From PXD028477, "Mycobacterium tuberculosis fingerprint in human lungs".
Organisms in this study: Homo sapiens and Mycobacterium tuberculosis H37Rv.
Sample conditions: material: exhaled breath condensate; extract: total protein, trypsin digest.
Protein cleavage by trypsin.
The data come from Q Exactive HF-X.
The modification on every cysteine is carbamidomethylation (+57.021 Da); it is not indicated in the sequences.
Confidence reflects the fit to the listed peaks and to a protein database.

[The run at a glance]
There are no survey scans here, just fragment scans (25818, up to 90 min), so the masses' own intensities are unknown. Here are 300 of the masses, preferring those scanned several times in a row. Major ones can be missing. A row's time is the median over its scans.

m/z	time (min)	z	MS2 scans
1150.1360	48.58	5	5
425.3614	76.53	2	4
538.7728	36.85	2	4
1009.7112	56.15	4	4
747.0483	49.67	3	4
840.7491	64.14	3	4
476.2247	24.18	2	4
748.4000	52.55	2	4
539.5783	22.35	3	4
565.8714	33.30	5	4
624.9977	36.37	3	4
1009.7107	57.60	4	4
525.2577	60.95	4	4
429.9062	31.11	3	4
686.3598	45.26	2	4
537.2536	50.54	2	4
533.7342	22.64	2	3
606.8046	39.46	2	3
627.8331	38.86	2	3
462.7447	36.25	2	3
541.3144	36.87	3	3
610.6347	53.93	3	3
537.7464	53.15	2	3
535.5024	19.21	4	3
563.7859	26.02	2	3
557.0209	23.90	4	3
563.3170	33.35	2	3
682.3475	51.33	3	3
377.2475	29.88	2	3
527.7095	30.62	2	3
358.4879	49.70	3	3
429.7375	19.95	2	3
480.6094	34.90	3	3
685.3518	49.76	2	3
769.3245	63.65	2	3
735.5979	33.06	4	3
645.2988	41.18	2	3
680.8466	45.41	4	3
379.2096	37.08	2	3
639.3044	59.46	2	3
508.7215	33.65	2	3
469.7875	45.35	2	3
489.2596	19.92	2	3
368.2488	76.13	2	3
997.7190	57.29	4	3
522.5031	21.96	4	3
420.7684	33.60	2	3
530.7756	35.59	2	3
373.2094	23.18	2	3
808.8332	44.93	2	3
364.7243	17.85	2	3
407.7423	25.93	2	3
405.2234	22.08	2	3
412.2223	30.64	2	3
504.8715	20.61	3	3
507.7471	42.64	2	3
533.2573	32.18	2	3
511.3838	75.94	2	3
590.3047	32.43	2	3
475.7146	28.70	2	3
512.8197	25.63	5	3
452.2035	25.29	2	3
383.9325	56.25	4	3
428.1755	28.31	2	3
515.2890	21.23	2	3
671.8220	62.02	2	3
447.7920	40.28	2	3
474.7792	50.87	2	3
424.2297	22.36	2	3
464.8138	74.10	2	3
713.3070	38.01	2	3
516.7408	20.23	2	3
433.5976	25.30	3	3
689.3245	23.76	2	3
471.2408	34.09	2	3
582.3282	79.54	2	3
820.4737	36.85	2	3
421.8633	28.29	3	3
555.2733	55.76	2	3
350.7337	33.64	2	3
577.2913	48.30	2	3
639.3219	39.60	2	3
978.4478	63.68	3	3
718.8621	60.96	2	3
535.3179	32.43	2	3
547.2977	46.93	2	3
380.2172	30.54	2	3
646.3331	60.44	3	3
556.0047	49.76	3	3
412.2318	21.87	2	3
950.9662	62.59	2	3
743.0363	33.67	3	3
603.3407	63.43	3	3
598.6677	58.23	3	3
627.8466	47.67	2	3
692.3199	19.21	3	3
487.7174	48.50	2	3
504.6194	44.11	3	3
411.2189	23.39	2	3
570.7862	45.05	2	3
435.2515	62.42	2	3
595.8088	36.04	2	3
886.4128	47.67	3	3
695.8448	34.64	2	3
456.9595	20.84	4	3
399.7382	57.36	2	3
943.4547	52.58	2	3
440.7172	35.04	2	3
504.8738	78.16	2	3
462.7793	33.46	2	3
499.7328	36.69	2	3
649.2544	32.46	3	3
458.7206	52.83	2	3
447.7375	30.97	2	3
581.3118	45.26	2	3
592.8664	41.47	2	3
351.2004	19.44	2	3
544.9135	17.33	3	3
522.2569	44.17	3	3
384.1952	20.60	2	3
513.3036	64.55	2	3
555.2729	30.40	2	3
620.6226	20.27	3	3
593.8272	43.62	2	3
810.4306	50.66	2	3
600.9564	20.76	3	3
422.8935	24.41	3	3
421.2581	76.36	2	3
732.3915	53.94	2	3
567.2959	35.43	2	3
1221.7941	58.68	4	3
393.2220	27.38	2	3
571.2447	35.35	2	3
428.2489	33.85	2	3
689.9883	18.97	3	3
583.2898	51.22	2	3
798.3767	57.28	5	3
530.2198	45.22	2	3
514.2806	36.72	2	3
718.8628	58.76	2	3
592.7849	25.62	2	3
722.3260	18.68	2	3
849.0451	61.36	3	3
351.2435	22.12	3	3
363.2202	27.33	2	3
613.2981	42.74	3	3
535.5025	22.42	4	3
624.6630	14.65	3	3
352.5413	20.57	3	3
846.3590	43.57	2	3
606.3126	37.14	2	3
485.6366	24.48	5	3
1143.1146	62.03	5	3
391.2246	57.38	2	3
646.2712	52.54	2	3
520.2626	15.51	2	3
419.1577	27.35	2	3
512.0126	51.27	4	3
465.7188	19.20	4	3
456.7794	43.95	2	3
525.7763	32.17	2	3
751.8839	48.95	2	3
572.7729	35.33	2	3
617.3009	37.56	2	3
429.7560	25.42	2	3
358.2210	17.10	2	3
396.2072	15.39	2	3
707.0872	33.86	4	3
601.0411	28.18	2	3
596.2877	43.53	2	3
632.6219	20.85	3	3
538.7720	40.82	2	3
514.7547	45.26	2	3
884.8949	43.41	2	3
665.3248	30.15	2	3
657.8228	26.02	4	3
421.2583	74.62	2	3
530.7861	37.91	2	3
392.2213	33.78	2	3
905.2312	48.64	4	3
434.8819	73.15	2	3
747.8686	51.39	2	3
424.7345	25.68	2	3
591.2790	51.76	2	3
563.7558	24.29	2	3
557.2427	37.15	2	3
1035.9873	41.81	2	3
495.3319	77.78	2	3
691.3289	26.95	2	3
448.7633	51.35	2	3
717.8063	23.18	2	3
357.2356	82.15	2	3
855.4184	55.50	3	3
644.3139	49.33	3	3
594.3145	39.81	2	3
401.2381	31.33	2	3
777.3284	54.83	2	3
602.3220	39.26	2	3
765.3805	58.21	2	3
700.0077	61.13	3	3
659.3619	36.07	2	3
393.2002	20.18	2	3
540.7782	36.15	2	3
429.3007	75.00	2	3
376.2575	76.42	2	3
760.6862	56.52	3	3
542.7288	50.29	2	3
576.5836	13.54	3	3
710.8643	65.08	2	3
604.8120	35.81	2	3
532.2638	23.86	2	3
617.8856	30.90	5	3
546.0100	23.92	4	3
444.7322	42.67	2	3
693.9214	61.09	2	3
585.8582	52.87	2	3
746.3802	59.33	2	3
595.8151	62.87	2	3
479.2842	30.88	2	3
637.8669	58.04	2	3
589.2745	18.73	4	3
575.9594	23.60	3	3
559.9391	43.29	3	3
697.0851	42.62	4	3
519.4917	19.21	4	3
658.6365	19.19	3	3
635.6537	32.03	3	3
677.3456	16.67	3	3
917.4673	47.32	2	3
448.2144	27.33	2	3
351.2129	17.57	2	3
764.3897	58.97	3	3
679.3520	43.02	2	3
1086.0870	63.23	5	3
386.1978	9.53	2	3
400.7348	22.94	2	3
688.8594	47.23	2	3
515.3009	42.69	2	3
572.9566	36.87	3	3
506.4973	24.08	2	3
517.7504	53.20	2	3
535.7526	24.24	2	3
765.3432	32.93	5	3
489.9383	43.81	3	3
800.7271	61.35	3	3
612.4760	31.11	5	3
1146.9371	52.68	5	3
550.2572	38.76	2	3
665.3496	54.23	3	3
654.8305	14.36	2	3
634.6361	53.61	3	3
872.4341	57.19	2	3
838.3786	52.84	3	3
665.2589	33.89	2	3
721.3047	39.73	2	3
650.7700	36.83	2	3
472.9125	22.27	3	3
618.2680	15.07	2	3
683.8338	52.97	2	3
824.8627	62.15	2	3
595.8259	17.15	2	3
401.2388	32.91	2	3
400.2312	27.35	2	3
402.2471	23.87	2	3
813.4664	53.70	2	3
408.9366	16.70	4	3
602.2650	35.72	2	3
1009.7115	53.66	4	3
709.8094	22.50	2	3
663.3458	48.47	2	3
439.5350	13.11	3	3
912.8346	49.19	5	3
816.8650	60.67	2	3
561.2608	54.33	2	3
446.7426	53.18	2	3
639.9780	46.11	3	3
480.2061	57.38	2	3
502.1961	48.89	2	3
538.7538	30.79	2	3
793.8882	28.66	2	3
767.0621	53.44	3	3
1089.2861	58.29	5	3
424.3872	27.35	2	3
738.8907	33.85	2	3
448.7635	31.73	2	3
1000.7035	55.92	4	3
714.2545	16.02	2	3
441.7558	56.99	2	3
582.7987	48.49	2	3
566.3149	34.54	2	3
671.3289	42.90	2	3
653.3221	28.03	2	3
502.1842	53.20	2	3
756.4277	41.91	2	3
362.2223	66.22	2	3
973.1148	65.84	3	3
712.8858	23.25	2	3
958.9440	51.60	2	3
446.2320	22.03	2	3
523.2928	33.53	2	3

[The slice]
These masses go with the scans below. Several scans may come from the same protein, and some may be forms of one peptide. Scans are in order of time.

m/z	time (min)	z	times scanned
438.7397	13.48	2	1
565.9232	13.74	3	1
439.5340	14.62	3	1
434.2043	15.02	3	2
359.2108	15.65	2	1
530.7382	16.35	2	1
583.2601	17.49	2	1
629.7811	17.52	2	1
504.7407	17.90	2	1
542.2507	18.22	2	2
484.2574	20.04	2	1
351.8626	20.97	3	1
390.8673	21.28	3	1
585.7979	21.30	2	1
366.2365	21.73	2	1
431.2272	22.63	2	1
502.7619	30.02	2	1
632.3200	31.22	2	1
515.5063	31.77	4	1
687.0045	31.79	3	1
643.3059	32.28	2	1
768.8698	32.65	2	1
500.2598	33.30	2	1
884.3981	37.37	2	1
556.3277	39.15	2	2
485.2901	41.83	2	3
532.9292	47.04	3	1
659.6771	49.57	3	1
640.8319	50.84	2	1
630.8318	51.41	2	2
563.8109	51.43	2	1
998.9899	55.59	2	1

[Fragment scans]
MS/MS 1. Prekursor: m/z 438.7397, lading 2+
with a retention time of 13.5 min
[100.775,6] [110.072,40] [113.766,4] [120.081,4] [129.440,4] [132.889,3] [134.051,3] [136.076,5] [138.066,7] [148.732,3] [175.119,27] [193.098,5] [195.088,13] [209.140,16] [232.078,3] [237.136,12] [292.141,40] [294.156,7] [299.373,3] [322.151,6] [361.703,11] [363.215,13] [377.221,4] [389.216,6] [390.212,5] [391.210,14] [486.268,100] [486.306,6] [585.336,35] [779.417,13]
Match: PGHVPVDR
Probability: 0.99
Other contenders: -
Peak assignments: 110.072 = imm(H), 175.119 = y1, 195.088 = int(GH), 209.140 = int(HV-CO), 237.136 = int(HV), 292.141 = b3, 294.156 = int(GHV), 361.703 = y6++, 363.215 = a4, 389.216 = y3, 390.212 = y7++, 391.210 = b4, 486.268 = y4, 585.336 = y5, 779.417 = y7

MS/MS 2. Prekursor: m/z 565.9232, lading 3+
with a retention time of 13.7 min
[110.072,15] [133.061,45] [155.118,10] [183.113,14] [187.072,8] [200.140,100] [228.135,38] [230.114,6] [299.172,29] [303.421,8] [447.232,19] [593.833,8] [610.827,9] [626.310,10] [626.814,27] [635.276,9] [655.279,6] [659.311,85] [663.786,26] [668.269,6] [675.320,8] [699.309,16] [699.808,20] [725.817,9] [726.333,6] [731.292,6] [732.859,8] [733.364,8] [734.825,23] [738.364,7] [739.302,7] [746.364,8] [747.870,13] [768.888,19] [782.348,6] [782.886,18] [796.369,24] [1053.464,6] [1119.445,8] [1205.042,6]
Match: NLAAGTDEQHPDSQGR
Probability: 0.90
Other contenders: -
Peak assignments: 110.072 = imm(H), 200.140 = a2, 228.135 = b2, 230.114 = int(AGT), 299.172 = b3, 447.232 = y4, 635.276 = y11++, 655.279 = y12-NH3++, 659.311 = y6, 663.786 = y12++, 699.309 = y13++, 699.808 = y13++ isotope, 725.817 = y14-H2O++, 734.825 = y14++, 796.369 = y7, 1053.464 = y9

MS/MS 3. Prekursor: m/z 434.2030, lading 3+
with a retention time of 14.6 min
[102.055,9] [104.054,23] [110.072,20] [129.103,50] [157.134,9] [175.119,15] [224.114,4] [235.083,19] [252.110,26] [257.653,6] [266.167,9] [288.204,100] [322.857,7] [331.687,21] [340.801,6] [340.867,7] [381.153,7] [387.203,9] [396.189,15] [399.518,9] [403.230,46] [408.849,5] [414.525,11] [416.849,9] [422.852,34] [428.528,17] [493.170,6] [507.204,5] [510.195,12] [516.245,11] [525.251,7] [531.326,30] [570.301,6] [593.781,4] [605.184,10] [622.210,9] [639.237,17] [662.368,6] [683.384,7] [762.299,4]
Match: NHEEEMKDLR
Probability: 0.99
Other contenders: -
Peak assignments: 102.055 = imm(E), 104.054 = imm(M), 110.072 = imm(H), 175.119 = y1, 224.114 = a2, 235.083 = b2-NH3, 252.110 = b2, 257.653 = y4-NH3++, 266.167 = y4++, 288.204 = y2, 331.687 = y5++, 381.153 = b3, 387.203 = y6-H2O++, 396.189 = y9+++, 403.230 = y3, 428.528 = p-NH3+++, 493.170 = b4-NH3, 507.204 = b8++, 510.195 = b4, 516.245 = y8-H2O++, 525.251 = y8++, 531.326 = y4, 593.781 = y9++, 622.210 = b5-NH3, 639.237 = b5, 662.368 = y5

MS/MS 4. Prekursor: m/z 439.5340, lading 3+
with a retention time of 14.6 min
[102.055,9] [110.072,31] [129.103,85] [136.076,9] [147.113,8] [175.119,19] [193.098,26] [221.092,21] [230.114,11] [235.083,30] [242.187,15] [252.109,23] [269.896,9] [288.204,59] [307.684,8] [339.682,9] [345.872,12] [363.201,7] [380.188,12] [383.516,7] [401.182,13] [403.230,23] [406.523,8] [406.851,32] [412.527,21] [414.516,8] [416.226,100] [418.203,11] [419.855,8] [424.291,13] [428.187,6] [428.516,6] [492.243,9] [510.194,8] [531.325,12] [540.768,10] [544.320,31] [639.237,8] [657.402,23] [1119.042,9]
Relative to scan 3, this peptide measures about 15.99 Da heavier. Recurring here: that scan's b2, b4, b5, y1, y2, y3 and y4. Moved by the same mass, divided by the ion's charge: scan 3's y5++ to 339.682.
Match: NHEEEM[+15.9949]KDLR
Probability: 0.99
Other contenders: -
Peak assignments: 102.055 = imm(E), 110.072 = imm(H), 175.119 = y1, 235.083 = b2-NH3, 252.109 = b2, 288.204 = y2, 307.684 = y5-CH4SO++, 339.682 = y5++, 403.230 = y3, 418.203 = p-CH4SO+++, 510.194 = b4, 531.325 = y4, 639.237 = b5

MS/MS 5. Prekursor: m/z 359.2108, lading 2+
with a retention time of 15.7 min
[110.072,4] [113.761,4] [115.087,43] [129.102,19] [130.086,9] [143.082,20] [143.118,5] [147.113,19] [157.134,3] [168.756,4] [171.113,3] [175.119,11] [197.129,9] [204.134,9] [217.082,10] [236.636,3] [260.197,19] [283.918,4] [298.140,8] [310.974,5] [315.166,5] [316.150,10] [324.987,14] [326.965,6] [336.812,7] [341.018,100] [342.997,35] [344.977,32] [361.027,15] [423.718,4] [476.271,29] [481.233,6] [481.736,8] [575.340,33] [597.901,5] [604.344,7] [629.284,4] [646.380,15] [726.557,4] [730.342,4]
Match: AAVSEIK
Probability: 0.95
Other contenders: -
Peak assignments: 115.087 = a2, 129.102 = y1-H2O, 130.086 = y1-NH3, 143.082 = b2, 147.113 = y1, 260.197 = y2, 298.140 = int(VSE-H2O), 316.150 = int(VSE), 476.271 = y4, 575.340 = y5, 646.380 = y6

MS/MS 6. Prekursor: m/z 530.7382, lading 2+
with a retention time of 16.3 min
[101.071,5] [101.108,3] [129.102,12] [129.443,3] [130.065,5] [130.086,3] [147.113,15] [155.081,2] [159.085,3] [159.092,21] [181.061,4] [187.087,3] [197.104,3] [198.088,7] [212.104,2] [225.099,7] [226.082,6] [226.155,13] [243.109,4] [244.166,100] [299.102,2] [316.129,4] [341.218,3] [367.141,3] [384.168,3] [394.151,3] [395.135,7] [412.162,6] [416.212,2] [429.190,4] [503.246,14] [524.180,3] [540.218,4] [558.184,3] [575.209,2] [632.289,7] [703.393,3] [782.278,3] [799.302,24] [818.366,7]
Match: QNWESGDPK
Probability: 0.99
Other contenders: -
Peak assignments: 101.071 = a1, 101.108 = imm(K), 129.102 = y1-H2O, 130.086 = y1-NH3, 147.113 = y1, 159.092 = imm(W), 225.099 = b2-H2O, 226.082 = b2-NH3, 226.155 = y2-H2O, 243.109 = b2, 244.166 = y2, 316.129 = int(WE), 412.162 = b3-NH3, 416.212 = y4, 429.190 = b3, 503.246 = y5, 540.218 = b4-H2O, 632.289 = y6, 799.302 = b7-H2O, 818.366 = y7

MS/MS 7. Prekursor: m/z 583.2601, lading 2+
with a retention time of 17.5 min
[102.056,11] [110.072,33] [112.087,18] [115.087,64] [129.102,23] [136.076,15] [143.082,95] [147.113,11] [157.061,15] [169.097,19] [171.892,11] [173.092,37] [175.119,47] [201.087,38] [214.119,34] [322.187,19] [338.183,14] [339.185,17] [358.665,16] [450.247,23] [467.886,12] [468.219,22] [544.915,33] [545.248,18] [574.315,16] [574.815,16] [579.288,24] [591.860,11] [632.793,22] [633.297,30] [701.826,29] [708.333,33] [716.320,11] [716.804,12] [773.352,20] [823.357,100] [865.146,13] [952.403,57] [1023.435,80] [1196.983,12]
Match: AAAEDEEQFR
Probability: 0.99
Other contenders: -
Peak assignments: 102.056 = imm(E), 112.087 = imm(R-NH3), 115.087 = a2, 143.082 = b2, 173.092 = int(AE-CO), 175.119 = y1, 201.087 = int(AE), 214.119 = b3, 322.187 = y2, 450.247 = y3, 579.288 = y4, 708.333 = y5, 823.357 = y6, 952.403 = y7, 1023.435 = y8

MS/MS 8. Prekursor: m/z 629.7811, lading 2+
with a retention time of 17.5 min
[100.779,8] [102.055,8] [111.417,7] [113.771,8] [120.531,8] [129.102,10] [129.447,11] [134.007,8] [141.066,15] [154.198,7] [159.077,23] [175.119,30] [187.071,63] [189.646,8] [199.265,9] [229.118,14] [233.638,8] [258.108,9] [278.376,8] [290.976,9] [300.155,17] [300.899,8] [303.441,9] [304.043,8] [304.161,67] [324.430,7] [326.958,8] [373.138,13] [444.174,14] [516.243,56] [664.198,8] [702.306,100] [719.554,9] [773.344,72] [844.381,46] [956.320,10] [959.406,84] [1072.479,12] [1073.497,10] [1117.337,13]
Match: GEIDAAGEPDER
Probability: 0.99
Other contenders: -
Peak assignments: 102.055 = imm(E), 159.077 = a2, 175.119 = y1, 187.071 = b2, 229.118 = int(ID), 258.108 = int(DAA), 300.155 = b3, 304.161 = y2, 516.243 = y4, 702.306 = y6, 773.344 = y7, 844.381 = y8, 959.406 = y9, 1072.479 = y10

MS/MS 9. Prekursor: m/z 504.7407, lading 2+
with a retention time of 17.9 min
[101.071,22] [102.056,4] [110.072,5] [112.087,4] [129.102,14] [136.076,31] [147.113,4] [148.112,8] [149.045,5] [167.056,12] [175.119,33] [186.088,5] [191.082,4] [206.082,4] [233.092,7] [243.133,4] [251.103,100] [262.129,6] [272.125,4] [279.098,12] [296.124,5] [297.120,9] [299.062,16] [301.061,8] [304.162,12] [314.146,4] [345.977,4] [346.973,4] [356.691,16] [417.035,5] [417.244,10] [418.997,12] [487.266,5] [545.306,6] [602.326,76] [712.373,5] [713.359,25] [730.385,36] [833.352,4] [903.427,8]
Match: DYQGQLER
Probability: 0.99
Other contenders: -
Peak assignments: 101.071 = imm(Q), 102.056 = imm(E), 112.087 = imm(R-NH3), 136.076 = imm(Y), 175.119 = y1, 186.088 = int(QG), 243.133 = int(LE), 251.103 = a2, 279.098 = b2, 304.162 = y2, 314.146 = int(QGQ), 356.691 = y6-H2O++, 417.244 = y3, 545.306 = y4, 602.326 = y5, 712.373 = y6-H2O, 713.359 = y6-NH3, 730.385 = y6

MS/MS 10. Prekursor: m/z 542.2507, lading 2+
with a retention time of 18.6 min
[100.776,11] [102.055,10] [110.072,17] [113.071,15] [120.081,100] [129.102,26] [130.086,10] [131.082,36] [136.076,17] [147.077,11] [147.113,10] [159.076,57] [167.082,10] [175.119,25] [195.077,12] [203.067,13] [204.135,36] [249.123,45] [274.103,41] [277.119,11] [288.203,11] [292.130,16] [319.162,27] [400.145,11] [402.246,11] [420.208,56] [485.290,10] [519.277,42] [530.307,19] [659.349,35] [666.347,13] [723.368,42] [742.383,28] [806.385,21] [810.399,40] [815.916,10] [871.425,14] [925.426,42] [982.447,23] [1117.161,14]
Match: TGDSGFVTDGK
Probability: 0.99
Other contenders: -
Peak assignments: 120.081 = imm(F), 129.102 = y1-H2O, 130.086 = y1-NH3, 131.082 = a2, 147.113 = y1, 159.076 = b2, 203.067 = int(DS), 204.135 = y2, 274.103 = b3, 292.130 = int(SGF), 319.162 = y3, 400.145 = b5-H2O, 420.208 = y4, 519.277 = y5, 666.347 = y6, 723.368 = y7, 810.399 = y8, 925.426 = y9, 982.447 = y10
Probably co-isolated: FEM[+15.9949]EQNLR, charge 2, m/z 541.75; its peaks: 175.119 = y1, 277.119 = b2, 288.203 = y2, 402.246 = y3, 530.307 = y4, 659.349 = y5, 806.385 = y6

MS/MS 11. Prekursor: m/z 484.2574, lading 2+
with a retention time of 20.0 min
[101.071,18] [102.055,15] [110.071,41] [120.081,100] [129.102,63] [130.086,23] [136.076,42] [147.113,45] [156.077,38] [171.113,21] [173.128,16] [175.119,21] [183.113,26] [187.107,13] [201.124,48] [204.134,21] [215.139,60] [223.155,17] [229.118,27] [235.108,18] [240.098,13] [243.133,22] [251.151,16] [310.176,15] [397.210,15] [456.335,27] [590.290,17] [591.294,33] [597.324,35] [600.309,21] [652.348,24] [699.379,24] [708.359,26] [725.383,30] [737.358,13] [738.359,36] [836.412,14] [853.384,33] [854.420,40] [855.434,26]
Match: IEQISSYK
Probability: 0.99
Other contenders: -
Peak assignments: 101.071 = imm(Q), 102.055 = imm(E), 129.102 = y1-H2O, 130.086 = y1-NH3, 136.076 = imm(Y), 147.113 = y1, 215.139 = a2, 243.133 = b2, 310.176 = y2, 397.210 = y3, 597.324 = y5, 708.359 = y6-NH3, 725.383 = y6, 836.412 = y7-H2O, 854.420 = y7

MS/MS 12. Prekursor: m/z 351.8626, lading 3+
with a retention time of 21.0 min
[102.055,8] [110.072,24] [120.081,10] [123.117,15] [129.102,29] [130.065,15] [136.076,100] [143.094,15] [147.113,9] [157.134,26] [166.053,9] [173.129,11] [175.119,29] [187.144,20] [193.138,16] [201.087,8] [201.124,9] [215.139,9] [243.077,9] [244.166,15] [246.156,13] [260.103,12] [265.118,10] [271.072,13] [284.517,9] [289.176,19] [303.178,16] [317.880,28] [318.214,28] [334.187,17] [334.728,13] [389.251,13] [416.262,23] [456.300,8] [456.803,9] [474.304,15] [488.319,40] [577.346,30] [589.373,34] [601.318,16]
Match: YEALPVHPK
Probability: 0.90
Other contenders: -
Peak assignments: 102.055 = imm(E), 110.072 = imm(H), 129.102 = y1-H2O, 136.076 = imm(Y), 147.113 = y1, 244.166 = y2, 265.118 = a2, 289.176 = y5++, 334.187 = int(PVH), 577.346 = y5

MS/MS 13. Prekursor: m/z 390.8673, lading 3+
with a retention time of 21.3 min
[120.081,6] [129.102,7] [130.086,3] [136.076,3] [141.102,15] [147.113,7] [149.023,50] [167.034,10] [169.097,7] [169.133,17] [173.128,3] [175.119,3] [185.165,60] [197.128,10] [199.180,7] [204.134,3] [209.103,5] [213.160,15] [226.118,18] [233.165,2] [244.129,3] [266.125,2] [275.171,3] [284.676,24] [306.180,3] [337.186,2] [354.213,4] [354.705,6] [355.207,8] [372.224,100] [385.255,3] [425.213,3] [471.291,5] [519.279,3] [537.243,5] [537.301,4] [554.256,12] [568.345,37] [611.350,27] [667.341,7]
Match: AHGVGDPSGFVK
Probability: 0.90
Other contenders: -
Peak assignments: 120.081 = imm(F), 129.102 = y1-H2O, 130.086 = y1-NH3, 147.113 = y1, 197.128 = y3++, 209.103 = b2, 266.125 = b3, 537.243 = b6, 537.301 = y5

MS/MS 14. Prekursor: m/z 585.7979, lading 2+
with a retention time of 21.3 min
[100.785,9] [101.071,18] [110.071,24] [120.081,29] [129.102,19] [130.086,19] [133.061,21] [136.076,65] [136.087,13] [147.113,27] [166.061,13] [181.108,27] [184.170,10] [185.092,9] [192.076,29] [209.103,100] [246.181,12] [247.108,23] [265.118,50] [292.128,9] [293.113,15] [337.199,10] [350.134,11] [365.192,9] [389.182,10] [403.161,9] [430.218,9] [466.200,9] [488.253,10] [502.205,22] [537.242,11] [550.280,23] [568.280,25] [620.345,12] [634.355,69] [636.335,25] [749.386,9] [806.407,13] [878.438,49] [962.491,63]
The same neutral mass as scan 13, in a different charge state and at about the same time. Shared peaks include scan 13's b2, b6 and y1.
Match: AHGVGDPSGFVK
Probability: 0.99
Other contenders: -
Peak assignments: 110.071 = imm(H), 120.081 = imm(F), 129.102 = y1-H2O, 130.086 = y1-NH3, 147.113 = y1, 181.108 = a2, 185.092 = int(PS), 209.103 = b2, 246.181 = y2, 292.128 = int(SGF), 337.199 = a4, 365.192 = b4, 389.182 = int(PSGF), 488.253 = int(PSGFV), 537.242 = b6, 550.280 = y11++, 634.355 = y6, 749.386 = y7, 806.407 = y8, 962.491 = y10

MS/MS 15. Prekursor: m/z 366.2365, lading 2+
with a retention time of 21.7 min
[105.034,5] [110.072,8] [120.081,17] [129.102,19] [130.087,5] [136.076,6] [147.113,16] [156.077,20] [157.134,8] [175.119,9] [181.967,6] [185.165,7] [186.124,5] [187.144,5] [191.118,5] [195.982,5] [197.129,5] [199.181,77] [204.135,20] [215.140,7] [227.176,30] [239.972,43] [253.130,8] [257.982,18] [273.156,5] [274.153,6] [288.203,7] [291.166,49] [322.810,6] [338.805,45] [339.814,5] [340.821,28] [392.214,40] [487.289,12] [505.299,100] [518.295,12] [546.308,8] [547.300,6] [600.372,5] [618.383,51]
Match: ILLTSGK
Probability: 0.99
Other contenders: -
Peak assignments: 129.102 = y1-H2O, 130.087 = y1-NH3, 147.113 = y1, 186.124 = y2-H2O, 187.144 = int(LT-CO), 197.129 = int(LT-H2O), 199.181 = a2, 204.135 = y2, 215.140 = int(LT), 227.176 = b2, 273.156 = y3-H2O, 291.166 = y3, 392.214 = y4, 487.289 = y5-H2O, 505.299 = y5, 600.372 = y6-H2O, 618.383 = y6

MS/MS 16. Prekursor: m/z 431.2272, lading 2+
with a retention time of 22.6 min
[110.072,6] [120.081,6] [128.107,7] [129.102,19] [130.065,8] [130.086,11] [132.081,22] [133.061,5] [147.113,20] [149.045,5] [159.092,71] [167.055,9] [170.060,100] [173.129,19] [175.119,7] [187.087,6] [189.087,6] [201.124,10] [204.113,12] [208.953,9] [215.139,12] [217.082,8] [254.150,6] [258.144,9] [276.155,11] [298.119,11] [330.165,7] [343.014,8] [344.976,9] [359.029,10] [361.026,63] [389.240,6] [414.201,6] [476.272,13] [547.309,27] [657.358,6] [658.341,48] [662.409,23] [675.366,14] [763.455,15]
Match: WQASLEK
Probability: 0.99
Other contenders: -
Peak assignments: 129.102 = y1-H2O, 130.086 = y1-NH3, 147.113 = y1, 159.092 = imm(W), 258.144 = y2-H2O, 276.155 = y2, 298.119 = b2-NH3, 330.165 = int(SLE), 389.240 = y3, 476.272 = y4, 547.309 = y5, 657.358 = y6-H2O, 658.341 = y6-NH3, 675.366 = y6

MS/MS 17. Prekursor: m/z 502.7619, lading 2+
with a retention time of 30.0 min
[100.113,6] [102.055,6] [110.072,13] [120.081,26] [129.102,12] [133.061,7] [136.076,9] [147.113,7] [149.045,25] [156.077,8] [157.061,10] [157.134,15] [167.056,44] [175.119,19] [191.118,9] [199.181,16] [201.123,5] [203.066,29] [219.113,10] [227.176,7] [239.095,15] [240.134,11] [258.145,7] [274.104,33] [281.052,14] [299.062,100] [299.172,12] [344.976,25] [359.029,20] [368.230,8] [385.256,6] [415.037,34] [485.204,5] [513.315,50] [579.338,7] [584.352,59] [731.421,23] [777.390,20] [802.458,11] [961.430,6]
Match: SDAFAGAPIR
Probability: 0.99
Other contenders: -
Peak assignments: 120.081 = imm(F), 175.119 = y1, 203.066 = b2, 274.104 = b3, 368.230 = y3-NH3, 385.256 = y3, 513.315 = y5, 584.352 = y6, 731.421 = y7, 802.458 = y8

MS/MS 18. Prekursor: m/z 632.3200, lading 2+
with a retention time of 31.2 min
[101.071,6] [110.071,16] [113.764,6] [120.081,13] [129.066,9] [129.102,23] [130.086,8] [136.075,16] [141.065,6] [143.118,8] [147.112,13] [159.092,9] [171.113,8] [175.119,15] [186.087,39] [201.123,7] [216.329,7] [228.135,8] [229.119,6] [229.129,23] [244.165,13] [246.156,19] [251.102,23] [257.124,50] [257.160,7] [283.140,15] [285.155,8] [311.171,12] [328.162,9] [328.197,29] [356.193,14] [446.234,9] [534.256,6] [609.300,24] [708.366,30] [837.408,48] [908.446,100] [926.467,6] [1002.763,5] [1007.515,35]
Match: AGGAVAEVYAEAR
Probability: 0.99
Other contenders: -
Peak assignments: 101.071 = a2, 129.066 = b2, 136.075 = imm(Y), 143.118 = int(AV-CO), 171.113 = int(AV), 175.119 = y1, 186.087 = b3, 201.123 = int(EV-CO), 228.135 = int(GAV), 229.119 = int(EV), 229.129 = y2-NH3, 246.156 = y2, 257.124 = b4, 285.155 = int(GGAV), 328.197 = a5, 356.193 = b5, 446.234 = y4, 609.300 = y5, 708.366 = y6, 837.408 = y7, 908.446 = y8, 1007.515 = y9

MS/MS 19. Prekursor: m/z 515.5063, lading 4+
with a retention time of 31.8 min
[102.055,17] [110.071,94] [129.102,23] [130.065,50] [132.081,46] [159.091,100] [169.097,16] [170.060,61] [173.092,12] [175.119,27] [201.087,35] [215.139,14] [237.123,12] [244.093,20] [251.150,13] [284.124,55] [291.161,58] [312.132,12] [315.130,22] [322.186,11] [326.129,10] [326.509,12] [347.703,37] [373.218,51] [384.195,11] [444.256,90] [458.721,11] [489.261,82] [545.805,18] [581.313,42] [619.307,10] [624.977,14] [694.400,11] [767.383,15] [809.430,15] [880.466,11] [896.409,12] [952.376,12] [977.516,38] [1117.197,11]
Match: WTNEHTAELPADLHAPTR
Probability: 0.99
Other contenders: -
Peak assignments: 102.055 = imm(E), 110.071 = imm(H), 159.091 = imm(W), 169.097 = int(PA), 173.092 = int(TA), 175.119 = y1, 201.087 = int(AE), 244.093 = int(NE), 251.150 = int(LH), 284.124 = int(PAD), 291.161 = y5++, 322.186 = int(LHA), 326.129 = b5-NH3++, 326.509 = y9+++, 347.703 = y6++, 373.218 = y3, 444.256 = y4, 489.261 = y9++, 545.805 = y10++, 581.313 = y5, 624.977 = y17+++, 694.400 = y6, 809.430 = y7, 880.466 = y8, 952.376 = b8-NH3, 977.516 = y9

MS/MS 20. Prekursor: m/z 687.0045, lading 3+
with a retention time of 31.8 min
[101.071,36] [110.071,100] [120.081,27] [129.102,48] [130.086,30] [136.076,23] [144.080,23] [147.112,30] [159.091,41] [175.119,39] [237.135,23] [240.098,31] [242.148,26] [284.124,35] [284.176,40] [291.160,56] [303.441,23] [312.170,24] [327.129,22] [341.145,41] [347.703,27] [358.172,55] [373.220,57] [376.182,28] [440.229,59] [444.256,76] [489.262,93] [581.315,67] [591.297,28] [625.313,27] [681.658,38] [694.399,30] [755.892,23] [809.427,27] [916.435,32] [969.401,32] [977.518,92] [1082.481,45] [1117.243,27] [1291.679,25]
Same neutral mass as scan 19, at another charge and at about the same time. Recurring here: scan 19's y4, y5, y5++, y6, y6++, y7, y9 and y9++.
Match: WTNEHTAELPADLHAPTR
Probability: 0.90
Other contenders: -
Peak assignments: 110.071 = imm(H), 159.091 = imm(W), 175.119 = y1, 284.124 = int(PAD), 291.160 = y5++, 347.703 = y6++, 373.220 = y3, 444.256 = y4, 489.262 = y9++, 581.315 = y5, 591.297 = y16+++, 694.399 = y6, 755.892 = y14-H2O++, 809.427 = y7, 969.401 = b8, 977.518 = y9, 1082.481 = b9

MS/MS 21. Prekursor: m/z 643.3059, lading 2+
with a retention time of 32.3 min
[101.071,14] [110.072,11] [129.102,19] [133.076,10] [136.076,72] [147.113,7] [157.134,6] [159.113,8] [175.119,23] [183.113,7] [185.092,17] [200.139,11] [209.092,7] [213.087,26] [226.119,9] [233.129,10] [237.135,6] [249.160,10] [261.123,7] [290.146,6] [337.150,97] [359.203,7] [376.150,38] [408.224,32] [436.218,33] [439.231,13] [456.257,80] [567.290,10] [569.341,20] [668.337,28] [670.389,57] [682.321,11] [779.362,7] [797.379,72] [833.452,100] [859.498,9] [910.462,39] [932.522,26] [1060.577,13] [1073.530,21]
Match: DPYIETSAYAR
Probability: 0.99
Other contenders: -
Peak assignments: 136.076 = imm(Y), 175.119 = y1, 185.092 = a2, 213.087 = b2, 376.150 = b3, 567.290 = y5, 668.337 = y6, 779.362 = y7-H2O, 797.379 = y7, 910.462 = y8, 1073.530 = y9
Probably co-isolated: EPQVYTLPPSR, charge 2, m/z 643.84; its peaks: 359.203 = y3, 456.257 = y4, 569.341 = y5, 670.389 = y6, 833.452 = y7, 932.522 = y8, 1060.577 = y9

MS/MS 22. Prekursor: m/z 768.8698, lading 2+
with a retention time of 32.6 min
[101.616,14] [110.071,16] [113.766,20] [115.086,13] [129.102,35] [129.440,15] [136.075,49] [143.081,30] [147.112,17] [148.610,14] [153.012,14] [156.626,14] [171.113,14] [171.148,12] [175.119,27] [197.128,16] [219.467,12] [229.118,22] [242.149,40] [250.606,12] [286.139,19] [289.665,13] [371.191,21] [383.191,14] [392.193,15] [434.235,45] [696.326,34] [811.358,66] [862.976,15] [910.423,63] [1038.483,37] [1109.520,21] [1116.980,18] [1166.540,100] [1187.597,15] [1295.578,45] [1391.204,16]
Match: AAVEGAQVDFDTASR
Probability: 0.99
Other contenders: -
Peak assignments: 115.086 = a2, 143.081 = b2, 171.113 = int(AV), 175.119 = y1, 229.118 = int(VE), 242.149 = b3, 286.139 = int(VEG), 371.191 = b4, 434.235 = y4, 696.326 = y6, 811.358 = y7, 910.423 = y8, 1038.483 = y9, 1109.520 = y10, 1166.540 = y11, 1295.578 = y12

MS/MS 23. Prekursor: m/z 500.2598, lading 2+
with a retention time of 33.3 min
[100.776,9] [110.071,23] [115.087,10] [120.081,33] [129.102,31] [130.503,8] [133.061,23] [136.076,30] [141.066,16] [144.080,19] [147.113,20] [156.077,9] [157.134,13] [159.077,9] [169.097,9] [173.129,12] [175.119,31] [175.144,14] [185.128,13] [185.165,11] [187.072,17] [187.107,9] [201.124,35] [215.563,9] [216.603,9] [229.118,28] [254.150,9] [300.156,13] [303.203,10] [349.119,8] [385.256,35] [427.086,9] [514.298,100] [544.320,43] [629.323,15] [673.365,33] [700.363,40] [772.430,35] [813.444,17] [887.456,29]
Match: ADIADPLER
Probability: 0.99
Other contenders: -
Peak assignments: 159.077 = a2, 175.119 = y1, 187.072 = b2, 300.156 = b3, 514.298 = y4, 629.323 = y5, 700.363 = y6, 813.444 = y7

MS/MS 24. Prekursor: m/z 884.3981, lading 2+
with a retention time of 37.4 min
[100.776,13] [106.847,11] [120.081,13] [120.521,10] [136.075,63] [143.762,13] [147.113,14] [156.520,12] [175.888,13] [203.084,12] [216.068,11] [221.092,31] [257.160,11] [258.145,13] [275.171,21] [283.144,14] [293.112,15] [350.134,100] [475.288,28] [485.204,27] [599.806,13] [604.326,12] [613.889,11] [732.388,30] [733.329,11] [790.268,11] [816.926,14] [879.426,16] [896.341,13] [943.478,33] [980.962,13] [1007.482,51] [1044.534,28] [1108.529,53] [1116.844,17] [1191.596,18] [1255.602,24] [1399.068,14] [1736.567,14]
Match: YGEYFTGAM[+15.9949]GAESIQK
Probability: 0.99
Other contenders: -
Peak assignments: 120.081 = imm(F), 136.075 = imm(Y), 147.113 = y1, 203.084 = b2-H2O, 221.092 = b2, 257.160 = y2-H2O, 258.145 = y2-NH3, 275.171 = y2, 293.112 = int(EY), 350.134 = b3, 475.288 = y4, 604.326 = y5, 732.388 = y7, 879.426 = y8, 943.478 = y10-CH4SO, 1007.482 = y10, 1044.534 = y11-CH4SO, 1108.529 = y11, 1191.596 = y12-CH4SO, 1255.602 = y12

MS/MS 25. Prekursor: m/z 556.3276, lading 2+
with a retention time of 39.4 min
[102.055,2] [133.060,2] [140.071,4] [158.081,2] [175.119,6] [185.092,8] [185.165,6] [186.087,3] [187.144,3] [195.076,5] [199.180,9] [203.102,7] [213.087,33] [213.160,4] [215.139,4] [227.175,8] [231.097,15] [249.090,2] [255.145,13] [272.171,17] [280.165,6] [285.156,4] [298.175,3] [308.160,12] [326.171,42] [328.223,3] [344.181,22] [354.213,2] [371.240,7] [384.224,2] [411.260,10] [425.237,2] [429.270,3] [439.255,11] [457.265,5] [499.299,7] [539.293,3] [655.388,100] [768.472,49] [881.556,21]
Match: ETLLVGQVPR
Probability: 0.99
Other contenders: -
Peak assignments: 102.055 = a1, 175.119 = y1, 185.165 = int(LV-CO), 186.087 = int(GQ), 187.144 = int(TL-CO), 199.180 = int(LL-CO), 203.102 = a2, 213.087 = b2-H2O, 213.160 = int(LV), 215.139 = int(TL), 227.175 = int(LL), 231.097 = b2, 255.145 = y2-NH3, 272.171 = y2, 285.156 = int(VGQ), 326.171 = b3-H2O, 328.223 = int(TLL), 344.181 = b3, 354.213 = y3-NH3, 371.240 = y3, 384.224 = int(VGQV), 429.270 = a4, 439.255 = b4-H2O, 457.265 = b4, 499.299 = y4, 539.293 = y5-NH3, 655.388 = y6, 768.472 = y7, 881.556 = y8

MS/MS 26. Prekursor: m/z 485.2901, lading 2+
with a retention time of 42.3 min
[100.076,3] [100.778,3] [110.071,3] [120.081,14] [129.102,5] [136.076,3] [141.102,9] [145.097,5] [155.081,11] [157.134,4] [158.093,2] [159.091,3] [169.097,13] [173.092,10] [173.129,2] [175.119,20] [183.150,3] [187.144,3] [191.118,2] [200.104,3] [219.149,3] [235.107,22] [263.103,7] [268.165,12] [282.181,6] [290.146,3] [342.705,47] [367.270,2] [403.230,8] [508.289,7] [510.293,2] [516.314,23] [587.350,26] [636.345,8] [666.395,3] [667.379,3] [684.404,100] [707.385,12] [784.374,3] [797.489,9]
Match: ATLPALIDR
Probability: 0.99
Other contenders: -
Peak assignments: 141.102 = int(PA-CO), 145.097 = a2, 155.081 = b2-H2O, 158.093 = y1-NH3, 169.097 = int(PA), 173.092 = b2, 175.119 = y1, 268.165 = b3-H2O, 282.181 = int(LPA), 290.146 = y2, 342.705 = y6++, 403.230 = y3, 510.293 = int(PALID), 516.314 = y4, 587.350 = y5, 666.395 = y6-H2O, 667.379 = y6-NH3, 684.404 = y6, 797.489 = y7

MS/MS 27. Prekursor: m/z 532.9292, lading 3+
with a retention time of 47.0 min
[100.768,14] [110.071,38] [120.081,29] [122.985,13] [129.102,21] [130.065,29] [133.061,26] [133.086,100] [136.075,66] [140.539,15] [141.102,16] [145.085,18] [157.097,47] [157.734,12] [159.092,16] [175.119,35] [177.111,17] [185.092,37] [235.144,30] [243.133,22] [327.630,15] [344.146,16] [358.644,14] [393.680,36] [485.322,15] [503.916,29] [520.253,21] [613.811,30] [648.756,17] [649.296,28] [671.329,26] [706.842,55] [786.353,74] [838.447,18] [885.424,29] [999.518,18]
Match: SPADVELVHEVMDR
Probability: 0.99
Other contenders: -
Peak assignments: 110.071 = imm(H), 157.097 = a2, 175.119 = y1, 185.092 = b2, 243.133 = int(EL), 344.146 = int(DVE), 393.680 = y6++, 503.916 = y13+++, 520.253 = y4, 613.811 = y10++, 649.296 = y5, 671.329 = y11++, 706.842 = y12++, 786.353 = y6, 885.424 = y7

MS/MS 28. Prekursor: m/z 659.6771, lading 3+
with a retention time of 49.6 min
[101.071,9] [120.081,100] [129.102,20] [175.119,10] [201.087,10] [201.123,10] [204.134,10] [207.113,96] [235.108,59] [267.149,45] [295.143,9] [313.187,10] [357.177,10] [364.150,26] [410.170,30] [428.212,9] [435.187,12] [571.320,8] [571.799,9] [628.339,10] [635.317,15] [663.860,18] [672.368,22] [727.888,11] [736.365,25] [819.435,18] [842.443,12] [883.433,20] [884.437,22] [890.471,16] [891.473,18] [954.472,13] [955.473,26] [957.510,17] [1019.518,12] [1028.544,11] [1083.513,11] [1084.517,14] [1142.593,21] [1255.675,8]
Match: FFDLQAINAGGSRPEGIGK
Probability: 0.99
Other contenders: -
Peak assignments: 101.071 = imm(Q), 120.081 = imm(F), 129.102 = y1-H2O, 204.134 = y2, 267.149 = a2, 295.143 = b2, 313.187 = int(LQA), 357.177 = int(DLQ), 410.170 = b3, 428.212 = int(DLQA), 571.799 = y12++, 628.339 = y13++, 663.860 = y14++, 727.888 = y15++, 957.510 = y10, 1028.544 = y11, 1142.593 = y12, 1255.675 = y13

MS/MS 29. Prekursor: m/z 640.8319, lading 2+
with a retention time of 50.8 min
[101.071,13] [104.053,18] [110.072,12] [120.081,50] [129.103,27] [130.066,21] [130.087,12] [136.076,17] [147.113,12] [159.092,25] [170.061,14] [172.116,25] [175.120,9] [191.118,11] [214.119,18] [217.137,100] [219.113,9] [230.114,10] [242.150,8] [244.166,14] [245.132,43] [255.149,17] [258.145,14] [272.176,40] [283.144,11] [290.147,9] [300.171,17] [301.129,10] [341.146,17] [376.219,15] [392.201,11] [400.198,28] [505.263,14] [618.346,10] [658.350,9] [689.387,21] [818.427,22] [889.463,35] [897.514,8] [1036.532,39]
Match: MLFAEALETQK
Probability: 0.99
Other contenders: -
Peak assignments: 101.071 = imm(Q), 104.053 = imm(M), 120.081 = imm(F), 129.103 = y1-H2O, 130.087 = y1-NH3, 147.113 = y1, 191.118 = int(FA-CO), 217.137 = a2, 219.113 = int(FA), 230.114 = int(TQ), 245.132 = b2, 258.145 = y2-NH3, 376.219 = y3, 392.201 = b3, 505.263 = y4, 618.346 = y5, 689.387 = y6, 818.427 = y7, 889.463 = y8, 1036.532 = y9

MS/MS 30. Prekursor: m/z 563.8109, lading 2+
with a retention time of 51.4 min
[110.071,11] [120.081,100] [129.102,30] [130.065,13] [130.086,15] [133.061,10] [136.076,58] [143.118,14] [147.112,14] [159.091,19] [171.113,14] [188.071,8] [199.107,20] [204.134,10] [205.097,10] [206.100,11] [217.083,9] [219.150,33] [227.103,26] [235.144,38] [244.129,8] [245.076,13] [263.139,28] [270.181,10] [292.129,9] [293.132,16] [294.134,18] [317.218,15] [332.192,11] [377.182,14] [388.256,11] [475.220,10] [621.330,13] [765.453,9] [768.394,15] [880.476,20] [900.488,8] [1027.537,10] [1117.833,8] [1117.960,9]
Match: VFDYTLAIGK
Probability: 0.99
Other contenders: -
Peak assignments: 120.081 = imm(F), 129.102 = y1-H2O, 130.086 = y1-NH3, 136.076 = imm(Y), 143.118 = int(IG-CO), 147.112 = y1, 171.113 = int(IG), 204.134 = y2, 219.150 = a2, 317.218 = y3, 388.256 = y4, 765.453 = y7, 880.476 = y8, 1027.537 = y9

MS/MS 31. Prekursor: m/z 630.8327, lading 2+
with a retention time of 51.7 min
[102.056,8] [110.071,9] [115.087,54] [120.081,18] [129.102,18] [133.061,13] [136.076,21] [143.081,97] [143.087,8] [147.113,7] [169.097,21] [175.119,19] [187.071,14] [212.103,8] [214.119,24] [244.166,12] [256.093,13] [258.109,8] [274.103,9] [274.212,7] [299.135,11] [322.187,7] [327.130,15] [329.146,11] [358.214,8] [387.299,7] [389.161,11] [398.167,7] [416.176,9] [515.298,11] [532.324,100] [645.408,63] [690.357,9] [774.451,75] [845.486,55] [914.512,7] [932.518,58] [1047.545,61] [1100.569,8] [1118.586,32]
Match: AAADSAELPLFR
Probability: 0.99
Other contenders: -
Peak assignments: 102.056 = imm(E), 115.087 = a2, 120.081 = imm(F), 143.081 = b2, 175.119 = y1, 187.071 = int(AD), 214.119 = b3, 256.093 = int(ADS-H2O), 258.109 = int(AAD), 274.103 = int(ADS), 322.187 = y2, 329.146 = b4, 358.214 = int(PLF), 398.167 = b5-H2O, 416.176 = b5, 515.298 = y4-NH3, 532.324 = y4, 645.408 = y5, 774.451 = y6, 845.486 = y7, 914.512 = y8-H2O, 932.518 = y8, 1047.545 = y9, 1100.569 = y10-H2O, 1118.586 = y10

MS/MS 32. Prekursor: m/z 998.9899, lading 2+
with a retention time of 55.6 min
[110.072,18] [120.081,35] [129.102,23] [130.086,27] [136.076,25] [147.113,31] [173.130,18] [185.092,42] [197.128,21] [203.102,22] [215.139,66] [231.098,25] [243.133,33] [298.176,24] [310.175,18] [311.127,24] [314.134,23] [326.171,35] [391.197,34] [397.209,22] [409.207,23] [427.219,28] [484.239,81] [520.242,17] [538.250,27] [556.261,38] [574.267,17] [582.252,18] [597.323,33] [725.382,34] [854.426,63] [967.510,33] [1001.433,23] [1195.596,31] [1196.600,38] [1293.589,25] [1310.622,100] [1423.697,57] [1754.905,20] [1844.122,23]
Relative to scan 11, this peptide measures about 1029.47 Da heavier. The peaks in common include that scan's y1, y2, y3, y5, y6 and y7.
Match: ELTTEIDNNIEQISSYK
Probability: 0.99
Other contenders: -
Peak assignments: 129.102 = y1-H2O, 130.086 = y1-NH3, 136.076 = imm(Y), 147.113 = y1, 185.092 = int(TT-H2O), 203.102 = int(TT), 215.139 = a2, 231.098 = int(TE), 243.133 = b2, 310.175 = y2, 326.171 = b3-H2O, 397.209 = y3, 427.219 = b4-H2O, 484.239 = y4, 556.261 = b5-H2O, 574.267 = b5, 597.323 = y5, 725.382 = y6, 854.426 = y7, 967.510 = y8, 1195.596 = y10, 1196.600 = y10 isotope, 1293.589 = y11-NH3, 1310.622 = y11, 1423.697 = y12

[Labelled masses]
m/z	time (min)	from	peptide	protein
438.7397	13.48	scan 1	PGHVPVDR	Rv3633
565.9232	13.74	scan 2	NLAAGTDEQHPDSQGR	mraZ
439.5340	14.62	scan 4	NHEEEM[+15.9949]KDLR	KRT10 (or a close relative)
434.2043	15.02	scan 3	NHEEEMKDLR	KRT10 (or a close relative)
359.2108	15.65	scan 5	AAVSEIK	kgd
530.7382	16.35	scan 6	QNWESGDPK	atpA
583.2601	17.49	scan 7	AAAEDEEQFR	fadE22
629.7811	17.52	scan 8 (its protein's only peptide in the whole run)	GEIDAAGEPDER	Probable conserved Mce associated membrane protein (O07422) (rests on one peptide)
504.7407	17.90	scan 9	DYQGQLER	kgd
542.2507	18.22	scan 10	TGDSGFVTDGK	fadD28
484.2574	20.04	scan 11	IEQISSYK	KRT10 (or a close relative)
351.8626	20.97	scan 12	YEALPVHPK	Rv3633
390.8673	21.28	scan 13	AHGVGDPSGFVK	lpdC
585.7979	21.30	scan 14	AHGVGDPSGFVK	lpdC
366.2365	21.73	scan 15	ILLTSGK	kgd (or a close relative)
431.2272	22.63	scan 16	WQASLEK	fadE10
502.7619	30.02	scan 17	SDAFAGAPIR	fadE22
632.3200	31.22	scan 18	AGGAVAEVYAEAR	Rv2159c
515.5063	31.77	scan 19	WTNEHTAELPADLHAPTR	Rv2159c
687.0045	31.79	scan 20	WTNEHTAELPADLHAPTR	Rv2159c
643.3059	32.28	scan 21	DPYIETSAYAR	rpoC
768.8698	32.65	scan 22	AAVEGAQVDFDTASR	fadB
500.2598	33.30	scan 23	ADIADPLER	Rv3087
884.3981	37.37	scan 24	YGEYFTGAM[+15.9949]GAESIQK	rpoC
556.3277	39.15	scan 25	ETLLVGQVPR	Rv2159c
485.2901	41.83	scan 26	ATLPALIDR	Probable oxidoreductase (O33263)
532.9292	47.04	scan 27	SPADVELVHEVMDR	pyk
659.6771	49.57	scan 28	FFDLQAINAGGSRPEGIGK	fadB
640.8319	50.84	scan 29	MLFAEALETQK	fadB
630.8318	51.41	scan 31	AAADSAELPLFR	eno
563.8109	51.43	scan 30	VFDYTLAIGK	fadB
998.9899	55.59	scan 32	ELTTEIDNNIEQISSYK	KRT10 (or a close relative)

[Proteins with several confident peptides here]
- Scans 1 and 12: 2 peptides of Uncharacterized protein Rv3633 (Rv3633, P9WI89, Mycobacterium tuberculosis). These scans cover residues 62-69 and 87-95 of its 291 residues.
- Scans 3, 4, 11 and 32: 3 peptides of Keratin, type I cytoskeletal 10 (KRT10, P13645, Homo sapiens). These scans cover residues 286-295 and 346-362 of its 584 residues.
- Scans 5, 9 and 15: 3 peptides of Multifunctional 2-oxoglutarate metabolism enzyme (kgd, P9WIS5, Mycobacterium tuberculosis). These scans cover residues 799-806, 1081-1087 and 1116-1122 of its 1231 residues. 1 of the peptides could also come from a close relative.
- Scans 7 and 17: 2 peptides of Probable acyl-CoA dehydrogenase FadE22 (fadE22, I6X654, Mycobacterium tuberculosis). These scans cover residues 273-282 and 606-615 of its 721 residues.
- Scans 18, 19, 20 and 25: 3 peptides of Alkyl hydroperoxide reductase Rv2159c (Rv2159c, O06218, Mycobacterium tuberculosis). These scans cover residues 15-27, 56-65 and 263-280 of its 344 residues.
- Scans 21 and 24: 2 peptides of DNA-directed RNA polymerase subunit beta' (rpoC, P9WGY7, Mycobacterium tuberculosis). These scans cover residues 248-263 and 913-923 of its 1316 residues.
- Scans 22, 28, 29 and 30: 4 peptides of Probable fatty oxidation protein FadB (fadB, O53872, Mycobacterium tuberculosis). These scans cover residues 267-281, 304-322, 489-498 and 639-649 of its 720 residues.